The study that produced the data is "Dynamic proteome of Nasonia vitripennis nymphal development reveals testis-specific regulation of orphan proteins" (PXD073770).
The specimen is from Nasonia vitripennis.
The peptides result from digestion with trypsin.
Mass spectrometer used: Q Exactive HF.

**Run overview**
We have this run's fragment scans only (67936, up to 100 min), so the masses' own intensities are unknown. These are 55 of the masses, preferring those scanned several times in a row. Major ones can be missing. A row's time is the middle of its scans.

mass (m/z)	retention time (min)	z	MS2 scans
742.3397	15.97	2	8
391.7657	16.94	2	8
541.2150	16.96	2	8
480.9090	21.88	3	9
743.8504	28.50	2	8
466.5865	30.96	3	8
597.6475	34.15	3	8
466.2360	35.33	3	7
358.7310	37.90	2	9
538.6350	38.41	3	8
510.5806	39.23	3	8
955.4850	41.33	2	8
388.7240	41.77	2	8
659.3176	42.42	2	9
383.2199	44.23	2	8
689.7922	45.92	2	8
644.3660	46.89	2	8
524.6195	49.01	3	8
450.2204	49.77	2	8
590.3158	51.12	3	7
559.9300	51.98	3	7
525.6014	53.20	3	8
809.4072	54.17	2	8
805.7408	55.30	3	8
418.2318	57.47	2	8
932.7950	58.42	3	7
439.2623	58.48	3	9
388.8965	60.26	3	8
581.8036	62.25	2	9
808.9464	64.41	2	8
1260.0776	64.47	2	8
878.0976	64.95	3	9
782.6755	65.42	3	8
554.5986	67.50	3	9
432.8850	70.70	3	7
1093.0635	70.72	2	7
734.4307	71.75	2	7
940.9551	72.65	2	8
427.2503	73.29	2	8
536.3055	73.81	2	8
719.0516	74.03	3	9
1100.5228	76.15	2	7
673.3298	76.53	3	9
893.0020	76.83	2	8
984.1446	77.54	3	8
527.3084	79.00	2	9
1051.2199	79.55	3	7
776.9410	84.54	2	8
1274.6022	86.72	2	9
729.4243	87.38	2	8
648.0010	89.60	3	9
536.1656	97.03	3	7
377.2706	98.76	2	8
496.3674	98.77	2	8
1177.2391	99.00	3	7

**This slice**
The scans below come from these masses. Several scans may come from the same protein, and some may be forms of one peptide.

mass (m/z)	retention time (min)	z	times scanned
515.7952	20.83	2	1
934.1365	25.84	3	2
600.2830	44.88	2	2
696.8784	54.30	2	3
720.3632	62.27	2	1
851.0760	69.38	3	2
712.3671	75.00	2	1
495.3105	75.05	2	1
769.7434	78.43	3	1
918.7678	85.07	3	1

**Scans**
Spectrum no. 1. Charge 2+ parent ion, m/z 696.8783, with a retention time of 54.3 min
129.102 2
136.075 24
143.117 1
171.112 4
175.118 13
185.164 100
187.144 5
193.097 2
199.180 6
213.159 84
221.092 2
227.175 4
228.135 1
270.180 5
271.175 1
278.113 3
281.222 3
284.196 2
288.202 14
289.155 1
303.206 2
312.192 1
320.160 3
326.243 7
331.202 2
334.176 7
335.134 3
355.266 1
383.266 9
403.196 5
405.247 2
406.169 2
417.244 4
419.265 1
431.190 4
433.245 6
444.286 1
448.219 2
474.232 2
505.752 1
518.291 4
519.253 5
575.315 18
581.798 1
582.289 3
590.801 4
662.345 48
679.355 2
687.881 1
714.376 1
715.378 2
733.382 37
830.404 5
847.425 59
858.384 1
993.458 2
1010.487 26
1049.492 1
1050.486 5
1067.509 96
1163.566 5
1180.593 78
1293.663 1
Proposed sequence: VILGYNASGTELR
Confidence: firm, 99%
Explained peaks:
- y1, 175.12
- y2, 288.20
- y3, 417.24
- y4, 518.29
- y5, 575.32
- y6, 662.35
- y7, 733.38
- y8, 847.43
- y9, 1010.49
- y9(2+), 505.75
- y10, 1067.51
- y11, 1180.59
- y11(2+), 590.80
- b2, 213.16
- b3, 326.24
- b4, 383.27
- y2-NH3, 271.18
- y7-H2O, 715.38
- y8-NH3, 830.40
- y9-NH3, 993.46
- y10-H2O, 1049.49
- y10-NH3, 1050.49
- y11-NH3, 1163.57
- y11-H2O(2+), 581.80
- y11-NH3(2+), 582.29
- b7-NH3, 714.38
- a2, 185.16
- a4, 355.27
- LG-CO internal, 143.12
- LG internal, 171.11
- GY-CO internal, 193.10
- IL-CO internal, 199.18
- GY internal, 221.09
- IL internal, 227.18
- YN internal, 278.11
- ILG internal, 284.20
- LGY internal, 334.18
- GYN internal, 335.13
- GYNA internal, 406.17
- LGYN internal, 448.22
- Imm-Y, 136.08

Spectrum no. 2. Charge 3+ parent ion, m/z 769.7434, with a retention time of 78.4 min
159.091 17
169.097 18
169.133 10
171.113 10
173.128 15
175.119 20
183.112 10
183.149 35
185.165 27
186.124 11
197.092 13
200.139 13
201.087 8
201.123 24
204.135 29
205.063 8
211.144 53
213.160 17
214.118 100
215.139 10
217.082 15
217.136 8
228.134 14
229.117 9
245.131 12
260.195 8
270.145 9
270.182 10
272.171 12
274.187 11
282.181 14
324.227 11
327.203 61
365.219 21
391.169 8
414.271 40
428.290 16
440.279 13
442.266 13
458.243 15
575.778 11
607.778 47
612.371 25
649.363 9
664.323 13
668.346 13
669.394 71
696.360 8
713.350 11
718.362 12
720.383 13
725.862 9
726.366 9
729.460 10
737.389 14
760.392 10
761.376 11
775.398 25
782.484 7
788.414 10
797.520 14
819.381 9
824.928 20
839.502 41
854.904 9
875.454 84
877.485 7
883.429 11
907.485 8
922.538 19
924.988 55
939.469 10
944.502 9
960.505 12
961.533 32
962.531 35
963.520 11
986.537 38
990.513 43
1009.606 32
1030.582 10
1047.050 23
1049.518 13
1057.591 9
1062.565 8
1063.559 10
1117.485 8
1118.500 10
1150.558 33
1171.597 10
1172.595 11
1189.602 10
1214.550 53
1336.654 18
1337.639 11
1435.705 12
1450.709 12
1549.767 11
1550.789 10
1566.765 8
Proposed sequence: VNLMVTVVDYDRIGTSEPIGK picked at isotope +1
Confidence: firm, 99%
Explained peaks:
- y2, 204.14
- y4, 414.27
- y8, 788.41
- y10, 1057.59
- y12(2+), 668.35
- y13, 1450.71
- y13(2+), 725.86
- y14(2+), 775.40
- y15(2+), 824.93
- y16(2+), 875.45
- y17(2+), 924.99
- y18(2+), 990.51
- y19(2+), 1047.05
- b2, 214.12
- b3, 327.20
- b4, 458.24
- b2-NH3, 197.09
- a2, 186.12
- y13(2+) iso1, 726.37

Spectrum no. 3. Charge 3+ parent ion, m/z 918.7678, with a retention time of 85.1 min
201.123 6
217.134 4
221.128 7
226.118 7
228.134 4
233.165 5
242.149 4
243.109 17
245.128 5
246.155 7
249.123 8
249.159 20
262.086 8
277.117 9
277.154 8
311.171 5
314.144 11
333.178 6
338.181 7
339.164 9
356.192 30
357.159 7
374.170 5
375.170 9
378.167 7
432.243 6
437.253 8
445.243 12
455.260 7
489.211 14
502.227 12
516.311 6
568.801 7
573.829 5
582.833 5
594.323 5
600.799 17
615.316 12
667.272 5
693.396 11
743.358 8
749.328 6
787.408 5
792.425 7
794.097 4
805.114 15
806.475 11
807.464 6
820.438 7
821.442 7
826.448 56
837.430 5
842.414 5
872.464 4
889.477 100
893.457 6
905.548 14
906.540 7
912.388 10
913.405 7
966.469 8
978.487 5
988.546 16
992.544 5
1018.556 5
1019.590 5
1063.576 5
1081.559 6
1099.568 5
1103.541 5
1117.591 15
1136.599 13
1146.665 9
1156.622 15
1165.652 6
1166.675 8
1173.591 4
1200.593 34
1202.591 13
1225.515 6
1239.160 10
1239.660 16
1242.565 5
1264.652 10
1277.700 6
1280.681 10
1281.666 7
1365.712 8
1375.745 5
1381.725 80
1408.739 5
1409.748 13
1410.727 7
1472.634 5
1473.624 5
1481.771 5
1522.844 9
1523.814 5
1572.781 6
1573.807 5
Proposed sequence: C[Carbamidomethyl]TLNPYYNESFTFEVPFEQIQK
Confidence: firm, 99%
Explained peaks:
- y4, 516.31
- y6, 792.43
- y7, 889.48
- y7(2+), 445.24
- y8, 988.55
- y9, 1117.59
- y10, 1264.65
- y11, 1365.71
- b2, 262.09
- b3, 375.17
- b4, 489.21
- b6, 749.33
- b7, 912.39
- y7-NH3, 872.46
- y9-H2O, 1099.57
- b3-H2O, 357.16
- b12-H2O, 1472.63
- PFE internal, 374.17
- TFE internal, 378.17
- PFEQ internal, 502.23
- PFEQI internal, 615.32
- PYYNE internal, 667.27

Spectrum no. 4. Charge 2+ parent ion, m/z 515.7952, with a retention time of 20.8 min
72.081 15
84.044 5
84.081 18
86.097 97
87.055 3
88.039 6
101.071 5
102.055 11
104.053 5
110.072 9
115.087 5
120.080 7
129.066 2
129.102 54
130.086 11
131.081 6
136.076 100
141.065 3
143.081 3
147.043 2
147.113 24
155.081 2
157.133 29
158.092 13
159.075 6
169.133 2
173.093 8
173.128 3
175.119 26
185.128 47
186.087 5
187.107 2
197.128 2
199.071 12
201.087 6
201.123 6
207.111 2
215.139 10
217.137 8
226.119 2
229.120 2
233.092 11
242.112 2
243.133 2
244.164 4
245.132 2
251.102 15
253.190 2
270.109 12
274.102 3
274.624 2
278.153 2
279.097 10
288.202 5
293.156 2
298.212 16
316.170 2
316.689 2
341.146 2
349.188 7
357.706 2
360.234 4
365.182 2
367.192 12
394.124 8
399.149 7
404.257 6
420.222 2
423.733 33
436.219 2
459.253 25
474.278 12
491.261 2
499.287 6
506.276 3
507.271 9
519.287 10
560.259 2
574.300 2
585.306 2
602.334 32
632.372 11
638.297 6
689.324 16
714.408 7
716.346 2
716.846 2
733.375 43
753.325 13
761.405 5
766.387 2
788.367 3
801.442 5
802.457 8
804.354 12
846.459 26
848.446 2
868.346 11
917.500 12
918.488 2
Proposed sequence: IALMQNGKR
Confidence: firm, 99%
Explained peaks:
- y1, 175.12
- y3, 360.23
- y4, 474.28
- y5, 602.33
- y6, 733.38
- y6(2+), 367.19
- y7, 846.46
- y7(2+), 423.73
- y8, 917.50
- y8(2+), 459.25
- b2, 185.13
- b3, 298.21
- y1-NH3, 158.09
- y5-NH3, 585.31
- y5-NH3(2+), 293.16
- y6-NH3, 716.35
- b8-NH3(2+), 420.22
- a2, 157.13
- LM-CO internal, 217.14
- LM internal, 245.13
- ALM internal, 316.17
- Imm-Q-NH3, 84.04
- Imm-K-NH3, 84.08
- Imm-L/I, 86.10
- Imm-N, 87.06
- Imm-Q, 101.07
- Imm-M, 104.05
Looks chimeric with: YDDM[Oxidation]AAAMK [z=2] - y1 147.11, y2 278.15, b2 279.10, y3 349.19, b3 394.12, y5 491.26, y6 638.30, y7 753.33

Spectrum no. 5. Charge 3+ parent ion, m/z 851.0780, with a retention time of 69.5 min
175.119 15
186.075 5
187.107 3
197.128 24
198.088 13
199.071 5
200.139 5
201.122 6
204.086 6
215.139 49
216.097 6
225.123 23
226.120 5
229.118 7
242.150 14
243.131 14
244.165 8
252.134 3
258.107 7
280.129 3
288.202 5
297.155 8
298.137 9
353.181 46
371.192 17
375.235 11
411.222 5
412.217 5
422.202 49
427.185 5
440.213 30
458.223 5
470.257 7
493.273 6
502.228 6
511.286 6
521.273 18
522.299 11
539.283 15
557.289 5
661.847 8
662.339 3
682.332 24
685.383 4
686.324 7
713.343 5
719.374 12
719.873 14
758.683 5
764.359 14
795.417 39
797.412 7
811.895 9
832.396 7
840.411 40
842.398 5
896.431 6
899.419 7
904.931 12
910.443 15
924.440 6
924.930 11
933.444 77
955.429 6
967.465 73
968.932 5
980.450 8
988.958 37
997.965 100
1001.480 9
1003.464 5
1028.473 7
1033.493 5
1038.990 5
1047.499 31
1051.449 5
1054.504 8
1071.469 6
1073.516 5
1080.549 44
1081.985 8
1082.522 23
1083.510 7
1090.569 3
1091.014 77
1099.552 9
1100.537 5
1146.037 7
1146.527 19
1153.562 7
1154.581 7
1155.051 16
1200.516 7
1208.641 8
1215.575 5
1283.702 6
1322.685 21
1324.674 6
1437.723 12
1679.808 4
Proposed sequence: ELQSVEGEGGQDNKLGDIC[Carbamidomethyl]FSLR
Confidence: firm, 99%
Explained peaks:
- y1, 175.12
- y2, 288.20
- y3, 375.24
- y4, 522.30
- y5, 682.33
- y6, 795.42
- y7, 910.44
- y8, 967.47
- y9, 1080.55
- y10, 1208.64
- y11, 1322.69
- y11(2+), 661.85
- y12, 1437.72
- y14(2+), 811.90
- y15, 1679.81
- y15(2+), 840.41
- y16(2+), 904.93
- y17(2+), 933.44
- y18(2+), 997.97
- y19(2+), 1047.50
- y20(2+), 1091.01
- y21(2+), 1155.05
- b2, 243.13
- b3, 371.19
- b4, 458.22
- b5, 557.29
- y17-H2O(2+), 924.44
- y17-NH3(2+), 924.93
- y18-H2O(2+), 988.96
- y19-NH3(2+), 1038.99
- y21-H2O(2+), 1146.04
- y21-NH3(2+), 1146.53
- b2-H2O, 225.12
- b3-H2O, 353.18
- b4-H2O, 440.21
- b5-H2O, 539.28
- a2, 215.14
- SV internal, 187.11
- QS-H2O internal, 198.09
- SL internal, 201.12
- QS internal, 216.10
- VE internal, 229.12
- LQ internal, 242.15

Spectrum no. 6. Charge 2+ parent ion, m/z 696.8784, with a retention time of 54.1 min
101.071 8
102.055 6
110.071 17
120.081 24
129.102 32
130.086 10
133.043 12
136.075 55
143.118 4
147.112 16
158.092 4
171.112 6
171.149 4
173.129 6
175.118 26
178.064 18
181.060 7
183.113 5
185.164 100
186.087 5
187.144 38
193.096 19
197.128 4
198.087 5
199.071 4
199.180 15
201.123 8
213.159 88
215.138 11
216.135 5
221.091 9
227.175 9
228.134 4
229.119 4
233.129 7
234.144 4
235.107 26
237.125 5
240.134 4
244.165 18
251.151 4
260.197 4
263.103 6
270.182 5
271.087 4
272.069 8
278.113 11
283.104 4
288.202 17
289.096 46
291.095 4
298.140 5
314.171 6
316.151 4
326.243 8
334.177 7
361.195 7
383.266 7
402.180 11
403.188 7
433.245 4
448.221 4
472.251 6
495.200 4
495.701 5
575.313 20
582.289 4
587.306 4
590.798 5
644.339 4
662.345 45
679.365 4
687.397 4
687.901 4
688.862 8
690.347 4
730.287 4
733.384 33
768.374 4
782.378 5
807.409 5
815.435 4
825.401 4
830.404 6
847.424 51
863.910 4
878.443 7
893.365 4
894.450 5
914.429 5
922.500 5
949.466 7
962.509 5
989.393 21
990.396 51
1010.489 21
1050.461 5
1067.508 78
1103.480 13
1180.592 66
The same precursor as scan 1 and at about the same time. Recurring here: that scan's y5, y6, y7, y8, y9, y10, y11 and y11(2+).
Proposed sequence: VILGYNASGTELR
Confidence: firm, 99%
Explained peaks:
- y1, 175.12
- y2, 288.20
- y5, 575.31
- y6, 662.35
- y7, 733.38
- y8, 847.42
- y9, 1010.49
- y10, 1067.51
- y11, 1180.59
- y11(2+), 590.80
- b2, 213.16
- b3, 326.24
- b4, 383.27
- y1-NH3, 158.09
- y6-H2O, 644.34
- y8-NH3, 830.40
- y11-NH3(2+), 582.29
- a2, 185.16
- LG-CO internal, 143.12
- LG internal, 171.11
- NA internal, 186.09
- GY-CO internal, 193.10
- IL-CO internal, 199.18
- GY internal, 221.09
- IL internal, 227.18
- YN internal, 278.11
- LGY internal, 334.18
- LGYN internal, 448.22
- Imm-E, 102.06
- Imm-Y, 136.08

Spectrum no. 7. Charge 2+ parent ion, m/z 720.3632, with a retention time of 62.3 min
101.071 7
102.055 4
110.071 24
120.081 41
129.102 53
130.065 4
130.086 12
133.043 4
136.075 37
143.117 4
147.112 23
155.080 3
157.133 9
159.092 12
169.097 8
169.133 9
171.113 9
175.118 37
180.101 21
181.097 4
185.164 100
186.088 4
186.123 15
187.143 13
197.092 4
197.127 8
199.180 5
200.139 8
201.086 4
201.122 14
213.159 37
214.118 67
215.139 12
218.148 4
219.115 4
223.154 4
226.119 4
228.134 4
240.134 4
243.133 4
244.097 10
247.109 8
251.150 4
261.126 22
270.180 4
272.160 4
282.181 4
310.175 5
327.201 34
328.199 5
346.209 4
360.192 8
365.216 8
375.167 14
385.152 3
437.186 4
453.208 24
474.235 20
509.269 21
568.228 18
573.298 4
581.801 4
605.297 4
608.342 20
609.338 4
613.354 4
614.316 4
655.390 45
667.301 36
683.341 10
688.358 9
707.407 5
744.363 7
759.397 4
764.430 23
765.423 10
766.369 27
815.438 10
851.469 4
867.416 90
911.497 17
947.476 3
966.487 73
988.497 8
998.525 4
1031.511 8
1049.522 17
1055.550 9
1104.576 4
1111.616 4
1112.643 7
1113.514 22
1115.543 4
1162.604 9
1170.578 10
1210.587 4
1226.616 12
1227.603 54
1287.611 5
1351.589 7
Proposed sequence: VNLM[Oxidation]VTVVDYDR
Confidence: firm, 99%
Explained peaks:
- y1, 175.12
- y3, 453.21
- y4, 568.23
- y5, 667.30
- y6, 766.37
- y7, 867.42
- y8, 966.49
- y9, 1113.51
- b2, 214.12
- b3, 327.20
- b4, 474.24
- b5, 573.30
- y9-CH4SO, 1049.52
- y10-CH4SO, 1162.60
- y10-NH3(2+), 605.30
- b2-NH3, 197.09
- b3-NH3, 310.18
- a2, 186.12
- parent-CH4SO(2+), 688.36
- LM[Oxidation]V internal, 360.19
- NLM[Oxidation] internal, 375.17
- Imm-Y, 136.08

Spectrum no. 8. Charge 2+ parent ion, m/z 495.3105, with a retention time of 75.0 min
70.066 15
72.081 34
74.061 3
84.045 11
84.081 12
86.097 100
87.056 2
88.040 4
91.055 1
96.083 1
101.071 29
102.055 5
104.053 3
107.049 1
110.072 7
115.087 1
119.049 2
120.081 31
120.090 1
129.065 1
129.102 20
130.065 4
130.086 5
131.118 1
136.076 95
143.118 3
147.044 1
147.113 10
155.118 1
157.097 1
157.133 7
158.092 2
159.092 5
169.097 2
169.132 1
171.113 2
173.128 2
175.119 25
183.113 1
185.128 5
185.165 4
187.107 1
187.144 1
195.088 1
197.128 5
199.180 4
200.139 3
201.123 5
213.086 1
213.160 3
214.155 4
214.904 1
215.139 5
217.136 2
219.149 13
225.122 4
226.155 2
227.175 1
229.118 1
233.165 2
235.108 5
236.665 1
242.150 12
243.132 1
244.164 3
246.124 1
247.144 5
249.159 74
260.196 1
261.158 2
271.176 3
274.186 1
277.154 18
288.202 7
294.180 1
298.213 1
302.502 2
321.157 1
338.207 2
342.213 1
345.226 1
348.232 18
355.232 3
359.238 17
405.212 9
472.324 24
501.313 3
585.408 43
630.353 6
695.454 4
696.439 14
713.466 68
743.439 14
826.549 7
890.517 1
Proposed sequence: YLQLLALR
Confidence: firm, 99%
Explained peaks:
- y1, 175.12
- y2, 288.20
- y3, 359.24
- y4, 472.32
- y4(2+), 236.67
- y5, 585.41
- y6, 713.47
- y7, 826.55
- b2, 277.15
- b3, 405.21
- y1-NH3, 158.09
- y2-NH3, 271.18
- y3-NH3, 342.21
- y6-NH3, 696.44
- a2, 249.16
- LA-CO internal, 157.13
- LA internal, 185.13
- LL-CO internal, 199.18
- LQ-CO internal, 214.16
- LL internal, 227.18
- LQ internal, 242.15
- LLA internal, 298.21
- LQL internal, 355.23
- Imm-Q-NH3, 84.05
- Imm-L/I, 86.10
- Imm-Q, 101.07
- Imm-Y, 136.08

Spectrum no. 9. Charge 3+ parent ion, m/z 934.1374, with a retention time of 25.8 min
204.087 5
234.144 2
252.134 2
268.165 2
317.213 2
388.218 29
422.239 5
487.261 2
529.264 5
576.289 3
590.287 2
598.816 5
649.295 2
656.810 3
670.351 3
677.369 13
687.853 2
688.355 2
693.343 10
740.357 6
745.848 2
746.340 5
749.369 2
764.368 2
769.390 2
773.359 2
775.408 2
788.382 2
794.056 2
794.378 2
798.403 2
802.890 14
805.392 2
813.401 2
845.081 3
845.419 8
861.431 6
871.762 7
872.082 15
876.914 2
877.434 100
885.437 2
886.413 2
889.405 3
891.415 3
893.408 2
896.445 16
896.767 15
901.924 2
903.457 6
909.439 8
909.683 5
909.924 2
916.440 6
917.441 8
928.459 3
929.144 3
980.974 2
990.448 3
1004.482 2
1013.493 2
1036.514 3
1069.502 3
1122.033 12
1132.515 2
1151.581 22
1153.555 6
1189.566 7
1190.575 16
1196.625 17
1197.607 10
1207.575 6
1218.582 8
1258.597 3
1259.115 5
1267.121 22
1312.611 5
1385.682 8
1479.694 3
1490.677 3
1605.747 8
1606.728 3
Proposed sequence: LGPPGPQQQQQQQPHPQQQGPQPGSK
Confidence: good, 90%
Explained peaks:
- y2, 234.14
- y4, 388.22
- y7, 670.35
- y8, 798.40
- y11, 1151.58
- y11(2+), 576.29
- y13, 1385.68
- y13(2+), 693.34
- y16(2+), 885.44
- y18(2+), 1013.49
- y22(2+), 1218.58
- y23(2+), 1267.12
- y23(3+), 845.08
- y24(3+), 877.43
- b3, 268.17
- b5, 422.24
- b8, 775.41
- b9, 903.46
- y9-NH3, 909.44
- y10-H2O, 1036.51
- y16-NH3(2+), 876.91
- y18-H2O(2+), 1004.48
- y23-NH3(2+), 1258.60
- parent-NH3(3+), 928.46
- GPP internal, 252.13

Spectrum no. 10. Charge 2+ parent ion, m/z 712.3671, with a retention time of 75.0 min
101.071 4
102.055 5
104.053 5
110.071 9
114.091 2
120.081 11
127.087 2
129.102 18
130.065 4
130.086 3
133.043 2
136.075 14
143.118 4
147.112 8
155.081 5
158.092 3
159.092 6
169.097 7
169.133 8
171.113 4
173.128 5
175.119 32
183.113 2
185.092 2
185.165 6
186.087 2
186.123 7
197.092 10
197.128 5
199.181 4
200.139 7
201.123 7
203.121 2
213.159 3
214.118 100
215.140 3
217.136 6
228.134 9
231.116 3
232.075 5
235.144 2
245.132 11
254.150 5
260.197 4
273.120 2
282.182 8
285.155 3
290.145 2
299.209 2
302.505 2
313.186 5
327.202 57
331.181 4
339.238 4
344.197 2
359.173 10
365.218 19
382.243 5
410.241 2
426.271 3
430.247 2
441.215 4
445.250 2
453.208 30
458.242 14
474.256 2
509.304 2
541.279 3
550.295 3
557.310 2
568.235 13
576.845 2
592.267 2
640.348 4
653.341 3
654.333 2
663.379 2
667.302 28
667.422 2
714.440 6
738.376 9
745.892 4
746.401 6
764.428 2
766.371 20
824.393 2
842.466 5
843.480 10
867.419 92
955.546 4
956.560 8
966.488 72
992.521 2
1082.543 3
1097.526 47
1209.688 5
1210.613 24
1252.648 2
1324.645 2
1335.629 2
Compared with scan 7, this peptide measures about 15.99 Da lighter. Recurring here: scan 7's b3, y1, y3, y4, y5, y6, y7 and y8. Shifted by that mass: that scan's b4 to 458.24, b5 to 557.31, y9 to 1097.53.
Proposed sequence: VNLMVTVVDYDR
Confidence: firm, 99%
Explained peaks:
- y1, 175.12
- y2, 290.15
- y3, 453.21
- y4, 568.24
- y5, 667.30
- y6, 766.37
- y7, 867.42
- y8, 966.49
- y9, 1097.53
- y10, 1210.61
- y11, 1324.65
- b2, 214.12
- b3, 327.20
- b4, 458.24
- b5, 557.31
- y1-NH3, 158.09
- y2-NH3, 273.12
- b2-NH3, 197.09
- b4-NH3, 441.22
- b6-H2O, 640.35
- a2, 186.12
- a3, 299.21
- a4, 430.25
- VT-CO internal, 173.13
- VT-H2O internal, 183.11
- NL-CO internal, 200.14
- VT internal, 201.12
- MV-CO internal, 203.12
- LM-CO internal, 217.14
- NL internal, 228.13
- MV internal, 231.12
- LM internal, 245.13
- LMV internal, 344.20
- NLM internal, 359.17
- LMVT internal, 445.25
- Imm-M, 104.05
- Imm-Y, 136.08

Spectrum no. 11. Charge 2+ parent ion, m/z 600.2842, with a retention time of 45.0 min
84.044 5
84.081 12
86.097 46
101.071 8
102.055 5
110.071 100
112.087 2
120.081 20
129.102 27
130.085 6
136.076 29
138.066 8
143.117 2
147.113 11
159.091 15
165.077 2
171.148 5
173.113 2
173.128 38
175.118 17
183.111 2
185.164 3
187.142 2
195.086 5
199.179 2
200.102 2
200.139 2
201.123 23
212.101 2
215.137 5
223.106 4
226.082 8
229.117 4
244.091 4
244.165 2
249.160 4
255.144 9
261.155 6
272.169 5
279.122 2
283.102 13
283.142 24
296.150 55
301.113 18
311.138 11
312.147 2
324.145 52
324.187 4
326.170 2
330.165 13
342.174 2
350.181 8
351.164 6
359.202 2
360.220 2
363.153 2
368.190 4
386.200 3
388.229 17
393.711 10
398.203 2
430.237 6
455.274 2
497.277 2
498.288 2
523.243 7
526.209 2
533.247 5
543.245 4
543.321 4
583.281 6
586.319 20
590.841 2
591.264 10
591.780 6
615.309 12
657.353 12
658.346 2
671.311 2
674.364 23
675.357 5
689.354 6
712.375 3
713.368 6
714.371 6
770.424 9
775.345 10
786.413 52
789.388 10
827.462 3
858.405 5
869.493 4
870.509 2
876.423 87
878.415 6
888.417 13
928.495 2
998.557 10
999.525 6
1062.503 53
Proposed sequence: HWSDMLASPR
Confidence: firm, 99%
Explained peaks:
- y1, 175.12
- y2, 272.17
- y3, 359.20
- y4, 430.24
- y5, 543.32
- y6, 674.36
- y7, 789.39
- y8, 876.42
- y9, 1062.50
- b2, 324.15
- b4, 526.21
- y2-NH3, 255.14
- y3-NH3, 342.17
- y7-H2O(2+), 386.20
- y8-H2O, 858.41
- y9-NH3(2+), 523.24
- a2, 296.15
- Imm-L/I, 86.10
- Imm-H, 110.07
- Imm-R-NH3, 112.09
- Imm-W, 159.09

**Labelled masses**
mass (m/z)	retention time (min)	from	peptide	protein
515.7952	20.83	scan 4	IALMQNGKR	C2 domain-containing protein (A0A7M7IM20)
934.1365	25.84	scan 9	LGPPGPQQQQQQQPHPQQQGPQPGSK	Brahma (A0A7M7H7W3)
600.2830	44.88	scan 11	HWSDMLASPR	C2 domain-containing protein (A0A7M7IM20)
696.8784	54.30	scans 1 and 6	VILGYNASGTELR	C2 domain-containing protein (A0A7M7IM20)
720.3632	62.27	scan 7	VNLM[Oxidation]VTVVDYDR	C2 domain-containing protein (A0A7M7IM20)
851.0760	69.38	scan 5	ELQSVEGEGGQDNKLGDIC[Carbamidomethyl]FSLR	C2 domain-containing protein (A0A7M7IM20)
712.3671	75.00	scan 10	VNLMVTVVDYDR	C2 domain-containing protein (A0A7M7IM20)
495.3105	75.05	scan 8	YLQLLALR	Brahma (A0A7M7H7W3)
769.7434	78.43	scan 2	VNLMVTVVDYDRIGTSEPIGK picked at isotope +1	C2 domain-containing protein (A0A7M7IM20)
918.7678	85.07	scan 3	C[Carbamidomethyl]TLNPYYNESFTFEVPFEQIQK	C2 domain-containing protein (A0A7M7IM20)

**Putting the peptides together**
- Scans 1, 2, 3, 4, 5, 6, 7, 10 and 11: 7 peptides of C2 domain-containing protein (A0A7M7IM20). These scans cover residues 296-318, 351-359 and 370-435 of its 454 residues.
- Scans 8 and 9: 2 peptides of Brahma (A0A7M7H7W3). These scans cover residues 998-1005 and 1089-1114 of its 2308 residues.